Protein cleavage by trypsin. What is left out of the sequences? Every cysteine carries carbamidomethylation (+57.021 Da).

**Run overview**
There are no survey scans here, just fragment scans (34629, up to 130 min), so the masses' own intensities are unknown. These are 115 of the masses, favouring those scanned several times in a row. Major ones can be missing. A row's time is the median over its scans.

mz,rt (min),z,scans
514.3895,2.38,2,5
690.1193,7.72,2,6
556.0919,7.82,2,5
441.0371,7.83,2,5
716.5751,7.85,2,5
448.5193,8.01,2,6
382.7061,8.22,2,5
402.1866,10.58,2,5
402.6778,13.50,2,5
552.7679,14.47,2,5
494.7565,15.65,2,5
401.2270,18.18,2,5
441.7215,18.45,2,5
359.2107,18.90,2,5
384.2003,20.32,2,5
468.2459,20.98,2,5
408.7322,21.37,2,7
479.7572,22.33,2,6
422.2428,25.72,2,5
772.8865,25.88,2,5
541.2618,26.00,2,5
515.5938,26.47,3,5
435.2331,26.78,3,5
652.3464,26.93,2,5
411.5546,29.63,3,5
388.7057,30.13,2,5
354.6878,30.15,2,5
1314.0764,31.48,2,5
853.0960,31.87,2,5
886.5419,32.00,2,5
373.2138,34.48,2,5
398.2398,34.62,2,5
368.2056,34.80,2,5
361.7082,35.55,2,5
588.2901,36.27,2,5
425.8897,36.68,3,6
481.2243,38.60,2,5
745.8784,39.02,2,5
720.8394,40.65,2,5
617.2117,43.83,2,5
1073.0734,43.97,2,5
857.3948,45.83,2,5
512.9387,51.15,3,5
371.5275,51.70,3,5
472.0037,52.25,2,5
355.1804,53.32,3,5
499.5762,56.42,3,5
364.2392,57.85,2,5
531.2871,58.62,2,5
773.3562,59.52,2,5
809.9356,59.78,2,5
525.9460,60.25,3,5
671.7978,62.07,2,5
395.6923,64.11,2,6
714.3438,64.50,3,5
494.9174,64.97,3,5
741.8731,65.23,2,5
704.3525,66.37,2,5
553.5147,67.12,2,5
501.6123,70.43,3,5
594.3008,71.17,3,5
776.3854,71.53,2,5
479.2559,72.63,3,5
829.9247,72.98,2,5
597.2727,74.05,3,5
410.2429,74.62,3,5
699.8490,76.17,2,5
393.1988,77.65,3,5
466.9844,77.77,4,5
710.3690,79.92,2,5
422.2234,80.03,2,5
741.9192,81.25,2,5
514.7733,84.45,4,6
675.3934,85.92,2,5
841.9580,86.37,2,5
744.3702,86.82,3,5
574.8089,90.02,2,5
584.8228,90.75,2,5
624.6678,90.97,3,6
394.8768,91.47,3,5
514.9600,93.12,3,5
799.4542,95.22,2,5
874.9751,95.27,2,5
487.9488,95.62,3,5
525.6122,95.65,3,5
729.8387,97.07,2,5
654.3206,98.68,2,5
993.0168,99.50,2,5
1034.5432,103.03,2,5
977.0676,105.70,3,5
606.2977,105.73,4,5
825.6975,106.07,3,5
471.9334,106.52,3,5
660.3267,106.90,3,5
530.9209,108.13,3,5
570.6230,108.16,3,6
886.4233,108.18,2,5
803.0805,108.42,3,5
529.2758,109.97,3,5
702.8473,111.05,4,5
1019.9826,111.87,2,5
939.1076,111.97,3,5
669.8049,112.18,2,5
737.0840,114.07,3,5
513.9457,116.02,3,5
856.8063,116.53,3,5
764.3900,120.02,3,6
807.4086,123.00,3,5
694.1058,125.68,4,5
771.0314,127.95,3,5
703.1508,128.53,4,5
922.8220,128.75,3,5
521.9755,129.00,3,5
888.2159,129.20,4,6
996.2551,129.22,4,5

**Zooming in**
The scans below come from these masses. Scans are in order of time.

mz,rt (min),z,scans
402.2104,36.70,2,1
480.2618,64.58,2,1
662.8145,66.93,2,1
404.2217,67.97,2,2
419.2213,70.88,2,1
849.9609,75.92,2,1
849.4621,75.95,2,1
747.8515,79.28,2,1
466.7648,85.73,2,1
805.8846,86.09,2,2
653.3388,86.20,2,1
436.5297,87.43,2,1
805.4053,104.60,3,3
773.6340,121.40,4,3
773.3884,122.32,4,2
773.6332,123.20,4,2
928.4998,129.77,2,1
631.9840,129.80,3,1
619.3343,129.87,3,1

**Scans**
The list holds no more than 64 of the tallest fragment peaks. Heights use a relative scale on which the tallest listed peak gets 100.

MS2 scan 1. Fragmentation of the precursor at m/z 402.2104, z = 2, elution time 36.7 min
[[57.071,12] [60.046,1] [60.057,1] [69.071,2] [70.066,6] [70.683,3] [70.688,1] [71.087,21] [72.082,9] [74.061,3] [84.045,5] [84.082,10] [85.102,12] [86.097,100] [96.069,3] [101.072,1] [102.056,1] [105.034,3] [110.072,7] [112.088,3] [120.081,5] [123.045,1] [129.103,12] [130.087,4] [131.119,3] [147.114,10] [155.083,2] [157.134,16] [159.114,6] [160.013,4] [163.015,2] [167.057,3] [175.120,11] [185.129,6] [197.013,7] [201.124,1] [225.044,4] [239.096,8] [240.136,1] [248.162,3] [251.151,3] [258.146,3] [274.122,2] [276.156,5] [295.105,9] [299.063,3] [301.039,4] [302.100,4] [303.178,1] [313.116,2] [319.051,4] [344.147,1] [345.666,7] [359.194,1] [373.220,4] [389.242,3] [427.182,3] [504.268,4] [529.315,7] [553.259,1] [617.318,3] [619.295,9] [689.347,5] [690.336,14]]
Rank 1: LADDLEK
ID confidence: 99%
Close rivals: none in contention
Peak labels: 147.11 y1 | 276.16 y2 | 389.24 y3 | 504.27 y4 | 619.30 y5 | 690.34 y6 | 345.67 y6++ | 185.13 b2 | 129.10 y1-H2O | 130.09 y1-NH3 | 258.15 y2-H2O | 157.13 a2 | 302.10 int. ADD | 344.15 int. DDL | 84.05 imm. E-H2O | 84.08 imm. K-NH3 | 86.10 imm. L/I | 102.06 imm. E

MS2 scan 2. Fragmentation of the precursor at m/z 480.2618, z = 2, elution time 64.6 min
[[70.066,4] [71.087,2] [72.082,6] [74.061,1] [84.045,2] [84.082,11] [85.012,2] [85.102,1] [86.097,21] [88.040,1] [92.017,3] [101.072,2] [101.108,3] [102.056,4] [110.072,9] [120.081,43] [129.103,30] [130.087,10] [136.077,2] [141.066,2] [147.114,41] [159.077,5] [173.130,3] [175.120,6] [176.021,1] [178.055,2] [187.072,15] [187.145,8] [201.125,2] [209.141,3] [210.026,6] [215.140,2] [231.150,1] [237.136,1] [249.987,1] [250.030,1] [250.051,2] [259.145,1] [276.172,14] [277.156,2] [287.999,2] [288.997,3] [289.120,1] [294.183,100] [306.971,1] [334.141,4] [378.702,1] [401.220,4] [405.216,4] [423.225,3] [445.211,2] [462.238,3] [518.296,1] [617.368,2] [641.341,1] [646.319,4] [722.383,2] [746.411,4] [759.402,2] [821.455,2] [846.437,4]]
Rank 1: ISINEIDR
ID confidence: 45%
Close rivals: LSLIADGDR (prob. 5%); anything else (prob. 50%)
Peak labels for the leading candidate: 175.12 y1 | 646.32 y5 | 759.40 y6 | 846.44 y7 | 201.13 b2 | 173.13 a2 | 84.05 imm. E-H2O | 86.10 imm. L/I | 88.04 imm. D | 102.06 imm. E

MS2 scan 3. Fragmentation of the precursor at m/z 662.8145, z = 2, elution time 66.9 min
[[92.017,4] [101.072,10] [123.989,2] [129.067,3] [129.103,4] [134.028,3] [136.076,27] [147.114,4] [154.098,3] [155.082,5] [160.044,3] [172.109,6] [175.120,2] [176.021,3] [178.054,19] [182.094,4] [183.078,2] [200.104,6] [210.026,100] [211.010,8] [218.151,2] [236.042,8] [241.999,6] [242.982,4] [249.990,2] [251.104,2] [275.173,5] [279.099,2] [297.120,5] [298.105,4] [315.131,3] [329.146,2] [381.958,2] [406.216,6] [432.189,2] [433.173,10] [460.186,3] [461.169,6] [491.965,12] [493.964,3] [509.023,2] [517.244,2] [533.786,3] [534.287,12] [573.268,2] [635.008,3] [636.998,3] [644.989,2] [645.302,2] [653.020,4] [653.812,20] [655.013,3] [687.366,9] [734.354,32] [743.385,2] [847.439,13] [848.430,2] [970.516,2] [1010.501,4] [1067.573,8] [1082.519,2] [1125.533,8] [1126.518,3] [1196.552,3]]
Rank 1: QADYIAEQMGAK
ID confidence: 99%
Close rivals: none in contention
Peak labels: 147.11 y1 | 218.15 y2 | 275.17 y3 | 406.22 y4 | 734.35 y7 | 847.44 y8 | 1010.50 y9 | 1125.53 y10 | 1196.55 y11 | 200.10 b2 | 315.13 b3 | 129.10 y1-H2O | 517.24 y5-NH3 | 645.30 y6-H2O | 182.09 b2-H2O | 183.08 b2-NH3 | 297.12 b3-H2O | 298.11 b3-NH3 | 460.19 b4-H2O | 461.17 b4-NH3 | 573.27 b5-H2O | 101.07 a1 | 172.11 a2 | 653.81 precursor-H2O++ | 329.15 int. AEQ | 136.08 imm. Y

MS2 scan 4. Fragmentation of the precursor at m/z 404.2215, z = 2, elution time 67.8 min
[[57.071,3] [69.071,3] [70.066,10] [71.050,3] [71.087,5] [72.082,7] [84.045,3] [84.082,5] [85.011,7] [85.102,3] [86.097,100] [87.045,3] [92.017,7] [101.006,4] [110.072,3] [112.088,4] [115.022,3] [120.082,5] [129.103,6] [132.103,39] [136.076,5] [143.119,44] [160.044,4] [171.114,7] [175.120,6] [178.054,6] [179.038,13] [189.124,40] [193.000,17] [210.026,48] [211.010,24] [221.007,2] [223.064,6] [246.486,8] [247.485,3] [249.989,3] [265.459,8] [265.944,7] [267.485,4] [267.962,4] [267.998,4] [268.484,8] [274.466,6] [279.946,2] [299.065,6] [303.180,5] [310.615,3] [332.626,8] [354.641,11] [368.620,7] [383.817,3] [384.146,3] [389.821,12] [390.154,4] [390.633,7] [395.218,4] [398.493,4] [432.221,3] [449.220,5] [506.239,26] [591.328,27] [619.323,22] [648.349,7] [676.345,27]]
Rank 1: RYEGLGI
ID confidence: 95%
Close rivals: none in contention
Peak labels: 132.10 y1 | 189.12 y2 | 449.22 b3 | 506.24 b4 | 619.32 b5 | 676.35 b6 | 171.11 y2-H2O | 591.33 a5 | 648.35 a6 | 395.22 precursor-H2O++ | 84.05 imm. E-H2O | 86.10 imm. L/I | 112.09 imm. R-NH3 | 136.08 imm. Y

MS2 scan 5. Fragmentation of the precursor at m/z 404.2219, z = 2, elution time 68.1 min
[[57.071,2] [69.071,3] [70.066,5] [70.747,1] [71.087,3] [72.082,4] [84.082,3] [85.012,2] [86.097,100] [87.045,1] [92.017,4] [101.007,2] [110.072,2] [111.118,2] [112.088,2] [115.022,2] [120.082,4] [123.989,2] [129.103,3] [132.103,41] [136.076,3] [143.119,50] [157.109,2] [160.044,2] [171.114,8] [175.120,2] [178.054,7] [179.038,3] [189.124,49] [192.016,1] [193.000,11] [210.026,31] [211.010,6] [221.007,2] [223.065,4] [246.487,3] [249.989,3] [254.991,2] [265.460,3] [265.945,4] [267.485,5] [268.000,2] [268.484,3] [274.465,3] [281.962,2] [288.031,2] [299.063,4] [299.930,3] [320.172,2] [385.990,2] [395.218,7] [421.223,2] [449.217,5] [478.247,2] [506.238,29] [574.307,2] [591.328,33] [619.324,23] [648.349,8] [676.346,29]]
Same precursor as scan 4 and at about the same time. Recurring here: scan 4's b3, b4, b5, b6, y1 and y2.
Rank 1: RYEGLGI
ID confidence: 99%
Close rivals: none in contention
Peak labels: 132.10 y1 | 189.12 y2 | 320.17 b2 | 449.22 b3 | 506.24 b4 | 619.32 b5 | 676.35 b6 | 171.11 y2-H2O | 421.22 a3 | 478.25 a4 | 591.33 a5 | 648.35 a6 | 395.22 precursor-H2O++ | 86.10 imm. L/I | 112.09 imm. R-NH3 | 136.08 imm. Y

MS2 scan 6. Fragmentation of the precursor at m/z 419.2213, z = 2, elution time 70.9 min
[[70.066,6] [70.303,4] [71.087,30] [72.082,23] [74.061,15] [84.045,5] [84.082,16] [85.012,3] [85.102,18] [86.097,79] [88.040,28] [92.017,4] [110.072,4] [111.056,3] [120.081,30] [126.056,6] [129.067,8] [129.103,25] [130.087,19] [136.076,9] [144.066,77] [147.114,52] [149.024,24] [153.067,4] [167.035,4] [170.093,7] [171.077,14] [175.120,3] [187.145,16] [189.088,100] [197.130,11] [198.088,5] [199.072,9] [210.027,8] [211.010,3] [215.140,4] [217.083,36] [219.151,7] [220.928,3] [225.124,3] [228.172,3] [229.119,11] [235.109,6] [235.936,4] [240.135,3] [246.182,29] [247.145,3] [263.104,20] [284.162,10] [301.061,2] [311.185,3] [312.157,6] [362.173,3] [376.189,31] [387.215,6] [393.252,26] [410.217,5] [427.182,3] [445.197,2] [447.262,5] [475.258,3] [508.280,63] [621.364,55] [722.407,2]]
Rank 1: DTIDFVK
ID confidence: 99%
Close rivals: none in contention
Peak labels: 147.11 y1 | 246.18 y2 | 393.25 y3 | 508.28 y4 | 621.36 y5 | 311.19 y5++ | 722.41 y6 | 217.08 b2 | 445.20 b4 | 129.10 y1-H2O | 130.09 y1-NH3 | 228.17 y2-H2O | 199.07 b2-H2O | 312.16 b3-H2O | 427.18 b4-H2O | 88.04 a1 | 189.09 a2 | 410.22 precursor-H2O++ | 187.15 int. TI-CO | 197.13 int. TI-H2O | 215.14 int. TI | 219.15 int. FV-CO | 229.12 int. ID | 235.11 int. DF-CO | 247.15 int. FV | 263.10 int. DF | 362.17 int. DFV | 376.19 int. IDF | 475.26 int. IDFV | 72.08 imm. V | 74.06 imm. T | 84.08 imm. K-NH3 | 86.10 imm. L/I | 120.08 imm. F

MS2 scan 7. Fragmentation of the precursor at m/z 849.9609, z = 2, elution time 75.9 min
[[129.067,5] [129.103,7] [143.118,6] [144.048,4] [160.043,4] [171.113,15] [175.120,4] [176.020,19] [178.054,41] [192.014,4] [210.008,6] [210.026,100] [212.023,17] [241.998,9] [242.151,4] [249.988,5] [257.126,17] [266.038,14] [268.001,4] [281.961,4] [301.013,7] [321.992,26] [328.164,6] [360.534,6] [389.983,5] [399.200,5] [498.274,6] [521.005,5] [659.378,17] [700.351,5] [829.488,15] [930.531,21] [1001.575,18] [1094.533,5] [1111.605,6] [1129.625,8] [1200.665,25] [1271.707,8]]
Rank 1: AVAGQAAQATGIGQDVLK selected as M+1
ID confidence: 99%
Close rivals: none in contention
Peak labels: 659.38 y6 | 829.49 y8 | 930.53 y9 | 1001.58 y10 | 1129.63 y11 | 1200.67 y12 | 1271.71 y13 | 171.11 b2 | 242.15 b3 | 498.27 b6 | 129.10 y1-H2O | 1111.61 y11-H2O | 143.12 a2 | 257.13 int. AGQ | 328.16 int. AGQA | 399.20 int. QAAQ

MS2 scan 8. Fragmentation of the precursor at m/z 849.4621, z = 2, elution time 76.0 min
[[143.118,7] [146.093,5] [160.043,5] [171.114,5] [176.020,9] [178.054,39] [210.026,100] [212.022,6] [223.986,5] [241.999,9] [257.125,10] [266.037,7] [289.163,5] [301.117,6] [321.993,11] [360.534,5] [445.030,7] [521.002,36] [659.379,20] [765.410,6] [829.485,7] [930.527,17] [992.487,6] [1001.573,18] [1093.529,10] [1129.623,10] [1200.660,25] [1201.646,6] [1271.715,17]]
Rank 1: AVAGQAAQATGIGQDVLK
ID confidence: 90%
Close rivals: none in contention
Peak labels: 659.38 y6 | 829.49 y8 | 930.53 y9 | 1001.57 y10 | 1129.62 y11 | 1200.66 y12 | 1271.72 y13 | 171.11 b2 | 143.12 a2 | 257.13 int. AGQ | 301.12 int. GQD

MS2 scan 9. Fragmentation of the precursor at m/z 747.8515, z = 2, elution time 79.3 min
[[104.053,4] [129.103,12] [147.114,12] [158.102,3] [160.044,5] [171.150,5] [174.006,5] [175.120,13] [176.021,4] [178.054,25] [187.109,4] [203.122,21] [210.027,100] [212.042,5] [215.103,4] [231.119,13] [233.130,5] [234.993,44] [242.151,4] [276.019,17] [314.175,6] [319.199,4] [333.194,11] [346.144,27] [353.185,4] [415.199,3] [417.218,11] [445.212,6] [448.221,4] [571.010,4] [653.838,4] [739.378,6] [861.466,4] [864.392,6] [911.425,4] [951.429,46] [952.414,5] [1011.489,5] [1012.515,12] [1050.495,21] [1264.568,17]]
Rank 1: MVDVVSCDEATLR
ID confidence: 99%
Close rivals: none in contention
Peak labels: 175.12 y1 | 864.39 y7 | 951.43 y8 | 1050.50 y9 | 1264.57 y11 | 231.12 b2 | 346.14 b3 | 445.21 b4 | 203.12 a2 | 417.22 a4 | 314.18 int. VDV | 104.05 imm. M

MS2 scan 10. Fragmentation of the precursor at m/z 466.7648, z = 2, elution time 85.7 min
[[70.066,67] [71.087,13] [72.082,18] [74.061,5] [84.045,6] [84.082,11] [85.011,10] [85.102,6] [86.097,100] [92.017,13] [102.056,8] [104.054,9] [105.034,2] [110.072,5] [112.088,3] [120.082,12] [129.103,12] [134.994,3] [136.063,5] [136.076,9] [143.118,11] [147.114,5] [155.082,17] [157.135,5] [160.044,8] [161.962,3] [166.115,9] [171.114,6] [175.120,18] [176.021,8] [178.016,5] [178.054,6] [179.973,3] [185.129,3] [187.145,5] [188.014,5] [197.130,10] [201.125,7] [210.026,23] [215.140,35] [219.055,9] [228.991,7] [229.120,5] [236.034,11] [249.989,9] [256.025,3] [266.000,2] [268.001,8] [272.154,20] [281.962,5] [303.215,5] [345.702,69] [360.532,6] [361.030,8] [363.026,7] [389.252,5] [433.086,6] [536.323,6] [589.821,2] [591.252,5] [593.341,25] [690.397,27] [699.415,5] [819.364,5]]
Rank 1: ELPGFLTR
ID confidence: 99%
Close rivals: none in contention
Peak labels: 175.12 y1 | 389.25 y3 | 536.32 y4 | 593.34 y5 | 690.40 y6 | 345.70 y6++ | 102.06 a1 | 215.14 a2 | 155.08 int. PG | 70.07 imm. P | 74.06 imm. T | 84.05 imm. E-H2O | 86.10 imm. L/I | 112.09 imm. R-NH3 | 120.08 imm. F

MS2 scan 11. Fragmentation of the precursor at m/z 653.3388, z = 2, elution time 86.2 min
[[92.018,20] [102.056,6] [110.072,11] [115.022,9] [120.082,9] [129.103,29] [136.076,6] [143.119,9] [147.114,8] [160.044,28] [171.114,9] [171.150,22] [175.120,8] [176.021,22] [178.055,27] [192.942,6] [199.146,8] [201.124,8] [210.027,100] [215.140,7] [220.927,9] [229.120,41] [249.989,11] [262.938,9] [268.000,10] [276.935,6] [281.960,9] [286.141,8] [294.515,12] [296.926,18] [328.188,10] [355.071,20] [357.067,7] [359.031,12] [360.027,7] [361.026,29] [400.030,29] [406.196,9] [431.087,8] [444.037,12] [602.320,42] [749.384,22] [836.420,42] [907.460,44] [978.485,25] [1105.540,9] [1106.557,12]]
Rank 1: IDVAASFPVGSDK
ID confidence: 99%
Close rivals: none in contention
Peak labels: 147.11 y1 | 406.20 y4 | 602.32 y6 | 749.38 y7 | 836.42 y8 | 907.46 y9 | 978.49 y10 | 229.12 b2 | 328.19 b3 | 129.10 y1-H2O | 201.12 a2 | 286.14 int. DVA | 120.08 imm. F

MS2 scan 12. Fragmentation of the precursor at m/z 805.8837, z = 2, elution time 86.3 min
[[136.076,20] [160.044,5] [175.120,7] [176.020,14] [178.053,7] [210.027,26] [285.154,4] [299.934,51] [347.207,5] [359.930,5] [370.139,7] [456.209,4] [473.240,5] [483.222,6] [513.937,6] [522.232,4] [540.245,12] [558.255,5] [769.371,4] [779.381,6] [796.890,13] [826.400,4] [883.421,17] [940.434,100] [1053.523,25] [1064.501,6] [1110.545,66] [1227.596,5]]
Rank 1: SEGGGLGIGGGSGFMTAR
ID confidence: 90%
Close rivals: none in contention
Peak labels: 175.12 y1 | 347.21 y3 | 769.37 y7 | 826.40 y8 | 883.42 y9 | 940.43 y10 | 1053.52 y11 | 1110.55 y12 | 558.26 b7 | 370.14 b5-H2O | 483.22 b6-H2O | 540.25 b7-H2O | 796.89 precursor-H2O++

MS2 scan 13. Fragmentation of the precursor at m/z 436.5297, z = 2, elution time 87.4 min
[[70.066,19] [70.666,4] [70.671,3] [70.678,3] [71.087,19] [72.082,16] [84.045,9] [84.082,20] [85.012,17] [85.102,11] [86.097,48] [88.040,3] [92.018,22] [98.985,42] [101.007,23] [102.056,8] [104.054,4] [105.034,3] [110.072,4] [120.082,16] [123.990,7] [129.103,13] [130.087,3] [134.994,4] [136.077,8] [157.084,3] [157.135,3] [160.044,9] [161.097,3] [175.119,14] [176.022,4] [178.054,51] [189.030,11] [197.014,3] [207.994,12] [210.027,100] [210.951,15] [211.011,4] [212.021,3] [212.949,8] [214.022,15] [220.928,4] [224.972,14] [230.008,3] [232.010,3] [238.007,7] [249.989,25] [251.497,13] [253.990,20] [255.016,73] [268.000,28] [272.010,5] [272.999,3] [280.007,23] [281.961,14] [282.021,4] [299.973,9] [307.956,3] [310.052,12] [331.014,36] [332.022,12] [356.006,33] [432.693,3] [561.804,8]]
Rank 1: unidentified

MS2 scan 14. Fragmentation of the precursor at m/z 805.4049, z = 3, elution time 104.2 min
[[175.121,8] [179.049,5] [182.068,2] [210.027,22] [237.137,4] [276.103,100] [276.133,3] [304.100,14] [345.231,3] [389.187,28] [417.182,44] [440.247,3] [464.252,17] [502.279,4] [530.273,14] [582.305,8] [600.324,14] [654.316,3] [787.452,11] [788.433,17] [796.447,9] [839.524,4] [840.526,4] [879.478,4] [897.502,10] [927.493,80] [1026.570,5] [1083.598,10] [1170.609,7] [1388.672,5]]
Rank 1: HVYTVPVTMSESGVPNEELAVR
ID confidence: 90%
Close rivals: none in contention
Peak labels: 175.12 y1 | 345.23 y3 | 927.49 y8 | 464.25 y8++ | 1026.57 y9 | 1083.60 y10 | 1170.61 y11 | 237.14 b2 | 600.32 b5 | 796.45 b7 | 897.50 b8 | 1388.67 b13 | 582.31 b5-H2O | 879.48 b8-H2O | 440.25 b8-H2O++ | 654.32 int. PNEELA

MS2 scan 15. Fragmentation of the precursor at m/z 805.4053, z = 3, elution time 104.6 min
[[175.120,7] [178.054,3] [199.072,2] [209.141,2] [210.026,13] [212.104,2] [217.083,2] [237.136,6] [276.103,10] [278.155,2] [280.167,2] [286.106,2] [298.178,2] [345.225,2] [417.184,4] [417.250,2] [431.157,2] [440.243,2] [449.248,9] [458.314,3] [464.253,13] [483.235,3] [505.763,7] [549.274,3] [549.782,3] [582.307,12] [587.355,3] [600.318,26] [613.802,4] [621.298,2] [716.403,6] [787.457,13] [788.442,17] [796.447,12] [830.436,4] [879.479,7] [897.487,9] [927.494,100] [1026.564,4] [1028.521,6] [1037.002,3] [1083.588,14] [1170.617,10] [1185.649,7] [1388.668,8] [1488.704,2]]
The same precursor as scan 14 and at about the same time. The peaks in common include scan 14's b13, y1, y3, y8, y8++, y9, y10 and y11.
Rank 1: HVYTVPVTMSESGVPNEELAVR
ID confidence: 99%
Close rivals: none in contention
Peak labels: 175.12 y1 | 345.23 y3 | 458.31 y4 | 587.36 y5 | 716.40 y6 | 830.44 y7 | 927.49 y8 | 464.25 y8++ | 1026.56 y9 | 1083.59 y10 | 1170.62 y11 | 237.14 b2 | 600.32 b5 | 796.45 b7 | 897.49 b8 | 449.25 b8++ | 1028.52 b9 | 1388.67 b13 | 483.24 b4-H2O | 582.31 b5-H2O | 879.48 b8-H2O | 440.24 b8-H2O++ | 505.76 b9-H2O++ | 549.27 b10-H2O++ | 613.80 b11-H2O++ | 209.14 a2 | 199.07 int. SE-H2O | 212.10 int. PN | 217.08 int. SE | 280.17 int. TVP-H2O | 298.18 int. TVP

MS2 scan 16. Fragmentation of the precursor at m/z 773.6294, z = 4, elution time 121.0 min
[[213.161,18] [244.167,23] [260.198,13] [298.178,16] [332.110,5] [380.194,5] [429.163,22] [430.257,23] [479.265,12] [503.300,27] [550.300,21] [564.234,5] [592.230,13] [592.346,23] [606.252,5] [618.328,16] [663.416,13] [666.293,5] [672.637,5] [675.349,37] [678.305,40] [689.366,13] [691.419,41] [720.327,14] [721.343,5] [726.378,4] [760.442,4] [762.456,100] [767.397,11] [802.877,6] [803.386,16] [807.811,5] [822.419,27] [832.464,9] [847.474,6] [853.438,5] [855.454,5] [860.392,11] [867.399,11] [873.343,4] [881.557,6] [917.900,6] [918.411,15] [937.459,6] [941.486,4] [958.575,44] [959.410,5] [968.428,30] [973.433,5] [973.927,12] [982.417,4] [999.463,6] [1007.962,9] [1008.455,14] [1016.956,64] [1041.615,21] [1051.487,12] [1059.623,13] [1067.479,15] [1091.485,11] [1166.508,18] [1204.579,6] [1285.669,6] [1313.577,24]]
Rank 1: LVLEHVAPVTPTDDYKFDNDFGN(+0.98)GWLK
ID confidence: 99%
Close rivals: none in contention
Peak labels: 260.20 y2 | 503.30 y4 | 618.33 y5 | 675.35 y6 | 822.42 y7 | 1051.49 y9 | 1166.51 y10 | 1313.58 y11 | 721.34 y12++ | 802.88 y13++ | 860.39 y14++ | 917.90 y15++ | 968.43 y16++ | 1016.96 y17++ | 678.31 y17+++ | 1067.48 y18++ | 213.16 b2 | 592.35 b5 | 691.42 b6 | 762.46 b7 | 430.26 b8++ | 958.58 b9 | 1059.62 b10 | 1041.62 b10-H2O | 298.18 int. PVT | 332.11 int. TDD | 380.19 int. LEH | 429.16 int. PTDD | 479.27 int. VLEH | 592.23 int. PTDDY | 720.33 int. PTDDYK

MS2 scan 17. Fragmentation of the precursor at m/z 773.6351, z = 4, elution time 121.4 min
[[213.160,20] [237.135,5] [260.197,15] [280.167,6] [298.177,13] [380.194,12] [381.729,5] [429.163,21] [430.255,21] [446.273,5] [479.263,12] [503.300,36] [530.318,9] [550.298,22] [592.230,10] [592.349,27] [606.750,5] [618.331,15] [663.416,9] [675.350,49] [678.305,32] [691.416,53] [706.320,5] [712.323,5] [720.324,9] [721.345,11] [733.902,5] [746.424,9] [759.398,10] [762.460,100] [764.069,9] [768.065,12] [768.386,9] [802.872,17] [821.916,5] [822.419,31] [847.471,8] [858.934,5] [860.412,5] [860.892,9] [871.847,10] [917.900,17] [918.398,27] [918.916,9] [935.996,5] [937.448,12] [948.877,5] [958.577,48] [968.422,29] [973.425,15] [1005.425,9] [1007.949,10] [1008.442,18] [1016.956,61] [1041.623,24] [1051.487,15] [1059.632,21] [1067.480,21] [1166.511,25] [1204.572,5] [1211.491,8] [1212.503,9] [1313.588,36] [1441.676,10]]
The same precursor as scan 16 and at about the same time. The peaks in common include that scan's y11, y12++, y13++, y15++, y16++, y17++, y17+++ and y18++.
Rank 1: LVLEHVAPVTPTDDYKFDNDFGN(+0.98)GWLK
ID confidence: 99%
Close rivals: none in contention
Peak labels: 260.20 y2 | 446.27 y3 | 503.30 y4 | 618.33 y5 | 675.35 y6 | 822.42 y7 | 937.45 y8 | 1051.49 y9 | 1166.51 y10 | 1313.59 y11 | 1441.68 y12 | 721.35 y12++ | 802.87 y13++ | 917.90 y15++ | 968.42 y16++ | 1016.96 y17++ | 678.31 y17+++ | 1067.48 y18++ | 213.16 b2 | 592.35 b5 | 691.42 b6 | 762.46 b7 | 381.73 b7++ | 430.26 b8++ | 958.58 b9 | 1059.63 b10 | 530.32 b10++ | 1007.95 y17-H2O++ | 1008.44 y17-NH3++ | 1041.62 b10-H2O | 237.14 int. HV | 280.17 int. PVT-H2O | 298.18 int. PVT | 380.19 int. LEH | 429.16 int. PTDD | 479.26 int. VLEH | 592.23 int. PTDDY | 720.32 int. PTDDYK | 918.40 y15++ M+1

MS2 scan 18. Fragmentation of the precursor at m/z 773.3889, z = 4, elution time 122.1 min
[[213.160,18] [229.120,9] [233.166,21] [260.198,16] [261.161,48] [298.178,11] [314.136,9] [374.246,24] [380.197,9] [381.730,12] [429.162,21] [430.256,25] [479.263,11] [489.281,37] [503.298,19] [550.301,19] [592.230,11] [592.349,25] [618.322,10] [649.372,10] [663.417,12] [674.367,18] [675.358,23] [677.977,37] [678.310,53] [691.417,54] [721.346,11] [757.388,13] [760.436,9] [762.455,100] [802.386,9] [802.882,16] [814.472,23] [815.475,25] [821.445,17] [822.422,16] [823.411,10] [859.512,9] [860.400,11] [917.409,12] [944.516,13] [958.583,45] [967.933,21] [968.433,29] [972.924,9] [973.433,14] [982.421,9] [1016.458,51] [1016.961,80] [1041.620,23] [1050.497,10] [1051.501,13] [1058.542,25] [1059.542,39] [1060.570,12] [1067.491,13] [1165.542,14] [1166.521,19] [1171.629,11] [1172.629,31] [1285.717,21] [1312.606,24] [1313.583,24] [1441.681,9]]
Against scan 16, this peptide measures about 0.96 Da lighter. Shared peaks include that scan's b2, b5, b6, b7, b8++, b9, y2 and y4. Shifted by that mass, divided by the ion's charge: that scan's y7 to 821.45, y10 to 1165.54, y11 to 1312.61, y13++ to 802.39, y15++ to 917.41.
Rank 1: LVLEHVAPVTPTDDYKFDNDFGNGWLK
ID confidence: 99%
Close rivals: none in contention
Peak labels: 260.20 y2 | 503.30 y4 | 674.37 y6 | 821.45 y7 | 1050.50 y9 | 1165.54 y10 | 1312.61 y11 | 802.39 y13++ | 917.41 y15++ | 967.93 y16++ | 1016.46 y17++ | 677.98 y17+++ | 213.16 b2 | 592.35 b5 | 691.42 b6 | 762.46 b7 | 381.73 b7++ | 859.51 b8 | 430.26 b8++ | 958.58 b9 | 1041.62 b10-H2O | 663.42 a6 | 298.18 int. PVT | 314.14 int. PTD | 380.20 int. LEH | 429.16 int. PTDD | 479.26 int. VLEH | 592.23 int. PTDDY | 678.31 y17+++ M+1 | 802.88 y13++ M+1 | 968.43 y16++ M+1 | 1016.96 y17++ M+1 | 1051.50 y9 M+1

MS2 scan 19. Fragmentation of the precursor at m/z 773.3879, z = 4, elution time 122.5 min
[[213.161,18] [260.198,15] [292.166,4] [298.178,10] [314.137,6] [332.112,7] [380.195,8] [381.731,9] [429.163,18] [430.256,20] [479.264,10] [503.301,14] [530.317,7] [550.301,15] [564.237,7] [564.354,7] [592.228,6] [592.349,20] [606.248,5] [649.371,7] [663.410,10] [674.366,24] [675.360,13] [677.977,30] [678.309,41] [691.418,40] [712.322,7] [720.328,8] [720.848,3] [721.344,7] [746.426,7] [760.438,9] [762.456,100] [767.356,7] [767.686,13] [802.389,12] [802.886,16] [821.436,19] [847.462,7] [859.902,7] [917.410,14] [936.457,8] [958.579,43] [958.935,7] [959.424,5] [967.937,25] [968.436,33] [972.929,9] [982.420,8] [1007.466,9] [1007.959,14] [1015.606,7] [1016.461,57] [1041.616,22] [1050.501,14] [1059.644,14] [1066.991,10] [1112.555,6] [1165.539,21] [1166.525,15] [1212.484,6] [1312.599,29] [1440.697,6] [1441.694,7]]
Same precursor as scan 18 and at about the same time. Shared peaks include scan 18's y9, y10, y11, y13++, y15++, y16++, y17++ and y17+++.
Rank 1: LVLEHVAPVTPTDDYKFDNDFGNGWLK
ID confidence: 99%
Close rivals: none in contention
Peak labels: 260.20 y2 | 503.30 y4 | 674.37 y6 | 821.44 y7 | 936.46 y8 | 1050.50 y9 | 1165.54 y10 | 1312.60 y11 | 1440.70 y12 | 720.85 y12++ | 802.39 y13++ | 859.90 y14++ | 917.41 y15++ | 967.94 y16++ | 1016.46 y17++ | 677.98 y17+++ | 1066.99 y18++ | 213.16 b2 | 592.35 b5 | 691.42 b6 | 762.46 b7 | 381.73 b7++ | 430.26 b8++ | 958.58 b9 | 530.32 b10++ | 958.94 y16-H2O++ | 959.42 y16-NH3++ | 1007.47 y17-H2O++ | 1007.96 y17-NH3++ | 1041.62 b10-H2O | 564.35 a5 | 292.17 int. YK | 298.18 int. PVT | 314.14 int. PTD | 332.11 int. TDD | 380.20 int. LEH | 429.16 int. PTDD | 479.26 int. VLEH | 592.23 int. PTDDY | 720.33 int. PTDDYK | 678.31 y17+++ M+1 | 802.89 y13++ M+1 | 968.44 y16++ M+1 | 1441.69 y12 M+1

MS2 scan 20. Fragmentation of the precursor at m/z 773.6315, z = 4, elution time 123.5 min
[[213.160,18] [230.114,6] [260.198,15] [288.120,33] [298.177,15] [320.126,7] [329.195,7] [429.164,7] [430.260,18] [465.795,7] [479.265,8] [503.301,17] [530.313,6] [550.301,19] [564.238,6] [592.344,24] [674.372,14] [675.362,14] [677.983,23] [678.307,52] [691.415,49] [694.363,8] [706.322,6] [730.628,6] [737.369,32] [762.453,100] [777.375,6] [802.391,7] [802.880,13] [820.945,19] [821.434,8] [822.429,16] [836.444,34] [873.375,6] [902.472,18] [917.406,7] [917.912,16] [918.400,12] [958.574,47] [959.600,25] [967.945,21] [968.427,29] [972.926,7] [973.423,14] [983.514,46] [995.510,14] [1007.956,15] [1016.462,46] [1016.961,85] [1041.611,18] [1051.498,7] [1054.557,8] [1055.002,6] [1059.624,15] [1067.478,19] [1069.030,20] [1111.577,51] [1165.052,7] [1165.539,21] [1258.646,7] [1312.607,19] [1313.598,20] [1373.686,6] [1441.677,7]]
Same precursor as scan 16, but 2 min later. A modification may sit on another residue here, which would move the fragments between the two sites. The peaks in common include that scan's y9, y11, y13++, y15++, y16++, y17++, y17+++ and y18++.
Rank 1: LVLEHVAPVTPTDDYKFDN(+0.98)DFGNGWLK
ID confidence: 80%
Close rivals: LVLEHVAPVTPTDDYKFDNDFGN(+0.98)GWLK (prob. 15%)
Peak labels for the leading candidate: 260.20 y2 | 503.30 y4 | 674.37 y6 | 821.43 y7 | 1051.50 y9 | 1313.60 y11 | 1441.68 y12 | 802.88 y13++ | 917.91 y15++ | 968.43 y16++ | 1016.96 y17++ | 678.31 y17+++ | 1067.48 y18++ | 1165.54 y20++ | 213.16 b2 | 592.34 b5 | 691.42 b6 | 762.45 b7 | 430.26 b8++ | 958.57 b9 | 1059.62 b10 | 530.31 b10++ | 1007.96 y17-H2O++ | 1041.61 b10-H2O | 298.18 int. PVT | 320.13 int. DFG | 429.16 int. PTDD | 479.27 int. VLEH

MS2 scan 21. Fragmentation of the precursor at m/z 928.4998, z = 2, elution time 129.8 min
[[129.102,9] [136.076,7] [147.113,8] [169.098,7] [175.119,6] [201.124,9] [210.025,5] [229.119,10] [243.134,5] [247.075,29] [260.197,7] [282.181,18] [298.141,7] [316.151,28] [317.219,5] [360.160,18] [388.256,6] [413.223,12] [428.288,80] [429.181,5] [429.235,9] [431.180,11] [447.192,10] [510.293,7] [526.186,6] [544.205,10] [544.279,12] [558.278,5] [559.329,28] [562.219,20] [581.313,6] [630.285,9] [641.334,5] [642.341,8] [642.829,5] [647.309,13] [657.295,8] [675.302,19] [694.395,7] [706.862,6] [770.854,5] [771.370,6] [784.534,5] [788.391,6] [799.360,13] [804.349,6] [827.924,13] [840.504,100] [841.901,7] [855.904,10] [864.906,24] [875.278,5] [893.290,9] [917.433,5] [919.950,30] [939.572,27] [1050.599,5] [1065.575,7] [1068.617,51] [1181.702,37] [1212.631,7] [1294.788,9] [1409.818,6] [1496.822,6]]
Rank 1: MDLSDLIEVPAIMPALK
ID confidence: 99%
Close rivals: none in contention
Peak labels: 147.11 y1 | 260.20 y2 | 428.29 y4 | 559.33 y5 | 840.50 y8 | 939.57 y9 | 1068.62 y10 | 1181.70 y11 | 1294.79 y12 | 1409.82 y13 | 247.08 b2 | 360.16 b3 | 447.19 b4 | 562.22 b5 | 675.30 b6 | 788.39 b7 | 917.43 b8 | 129.10 y1-H2O | 1050.60 y10-H2O | 429.18 b4-H2O | 544.21 b5-H2O | 657.30 b6-H2O | 647.31 a6 | 169.10 int. PA | 201.12 int. LS | 229.12 int. DL | 243.13 int. IE | 282.18 int. PAI | 298.14 int. DLS-H2O | 316.15 int. DLS | 413.22 int. PAIM | 429.24 int. LSDL | 431.18 int. DLSD | 581.31 int. PAIMPA

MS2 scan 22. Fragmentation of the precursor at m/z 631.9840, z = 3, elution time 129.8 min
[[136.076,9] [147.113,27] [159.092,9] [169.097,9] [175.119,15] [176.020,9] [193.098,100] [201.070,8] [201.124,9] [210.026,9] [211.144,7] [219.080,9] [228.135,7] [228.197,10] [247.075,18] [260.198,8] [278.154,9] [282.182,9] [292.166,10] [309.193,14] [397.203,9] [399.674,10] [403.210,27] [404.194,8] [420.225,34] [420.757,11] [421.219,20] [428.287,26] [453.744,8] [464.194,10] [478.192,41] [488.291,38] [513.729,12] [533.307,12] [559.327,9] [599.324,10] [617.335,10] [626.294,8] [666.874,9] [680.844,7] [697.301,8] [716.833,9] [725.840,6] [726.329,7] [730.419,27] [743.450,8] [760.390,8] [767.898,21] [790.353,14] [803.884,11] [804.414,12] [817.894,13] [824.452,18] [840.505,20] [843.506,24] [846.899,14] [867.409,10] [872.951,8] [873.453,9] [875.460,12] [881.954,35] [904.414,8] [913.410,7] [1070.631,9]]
Relative to scan 21, the neutral mass is about 37.95 Da heavier. Recurring here: that scan's b2, y1, y2, y4, y5 and y8.
Rank 1: MDLSDLIEVPAIMPALK + a calcium ion in place of two protons (+37.947 Da) (site open)
ID confidence: 90%
Close rivals: none in contention
Peak labels: 147.11 y1 | 260.20 y2 | 428.29 y4 | 559.33 y5 | 743.45 y7 | 840.51 y8 | 420.76 y8++ | 666.87 y12++ | 767.90 y14++ | 881.95 y16++ | 247.08 b2 | 872.95 y16-H2O++ | 219.08 a2 | 282.18 int. PAI | 873.45 y16-H2O++ M+1

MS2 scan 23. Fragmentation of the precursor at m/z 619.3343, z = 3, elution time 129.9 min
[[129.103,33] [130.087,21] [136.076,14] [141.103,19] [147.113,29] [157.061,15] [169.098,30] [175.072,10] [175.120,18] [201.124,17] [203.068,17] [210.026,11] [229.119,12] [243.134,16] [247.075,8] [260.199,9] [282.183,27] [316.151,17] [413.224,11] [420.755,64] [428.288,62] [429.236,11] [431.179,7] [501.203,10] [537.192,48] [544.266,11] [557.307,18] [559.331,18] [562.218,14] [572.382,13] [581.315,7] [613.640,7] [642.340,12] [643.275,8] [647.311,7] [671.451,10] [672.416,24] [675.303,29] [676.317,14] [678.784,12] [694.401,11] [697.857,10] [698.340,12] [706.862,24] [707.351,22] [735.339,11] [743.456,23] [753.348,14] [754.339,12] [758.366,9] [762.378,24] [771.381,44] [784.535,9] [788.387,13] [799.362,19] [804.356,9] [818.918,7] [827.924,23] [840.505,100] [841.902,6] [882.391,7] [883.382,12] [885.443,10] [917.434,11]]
The same neutral mass as scan 21, in a different charge state and at about the same time. The peaks in common include that scan's b6, b7, b8, y1, y2, y4, y5 and y8.
Rank 1: MDLSDLIEVPAIMPALK
ID confidence: 99%
Close rivals: none in contention
Peak labels: 147.11 y1 | 260.20 y2 | 428.29 y4 | 559.33 y5 | 672.42 y6 | 743.46 y7 | 840.51 y8 | 420.76 y8++ | 247.08 b2 | 562.22 b5 | 675.30 b6 | 788.39 b7 | 917.43 b8 | 129.10 y1-H2O | 130.09 y1-NH3 | 647.31 a6 | 282.18 int. PAI | 316.15 int. DLS | 413.22 int. PAIM | 429.24 int. LSDL | 431.18 int. DLSD | 581.32 int. PAIMPA

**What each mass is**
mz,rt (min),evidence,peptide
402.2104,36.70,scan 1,LADDLEK
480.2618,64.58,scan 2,ISINEIDR (only a guess)
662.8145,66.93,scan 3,QADYIAEQMGAK
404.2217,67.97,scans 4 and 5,RYEGLGI
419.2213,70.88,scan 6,DTIDFVK
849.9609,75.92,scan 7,AVAGQAAQATGIGQDVLK selected as M+1
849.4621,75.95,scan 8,AVAGQAAQATGIGQDVLK
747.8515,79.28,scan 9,MVDVVSCDEATLR
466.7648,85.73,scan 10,ELPGFLTR
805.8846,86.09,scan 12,SEGGGLGIGGGSGFMTAR
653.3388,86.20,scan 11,IDVAASFPVGSDK
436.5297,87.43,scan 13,not assigned
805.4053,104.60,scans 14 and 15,HVYTVPVTMSESGVPNEELAVR
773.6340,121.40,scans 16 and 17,LVLEHVAPVTPTDDYKFDNDFGN(+0.98)GWLK
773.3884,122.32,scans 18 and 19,LVLEHVAPVTPTDDYKFDNDFGNGWLK
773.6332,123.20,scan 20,LVLEHVAPVTPTDDYKFDN(+0.98)DFGNGWLK (site uncertain)
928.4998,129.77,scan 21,MDLSDLIEVPAIMPALK
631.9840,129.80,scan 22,"MDLSDLIEVPAIMPALK plus a calcium ion in place of two protons (+37.947 Da), site not determined"
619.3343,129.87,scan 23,MDLSDLIEVPAIMPALK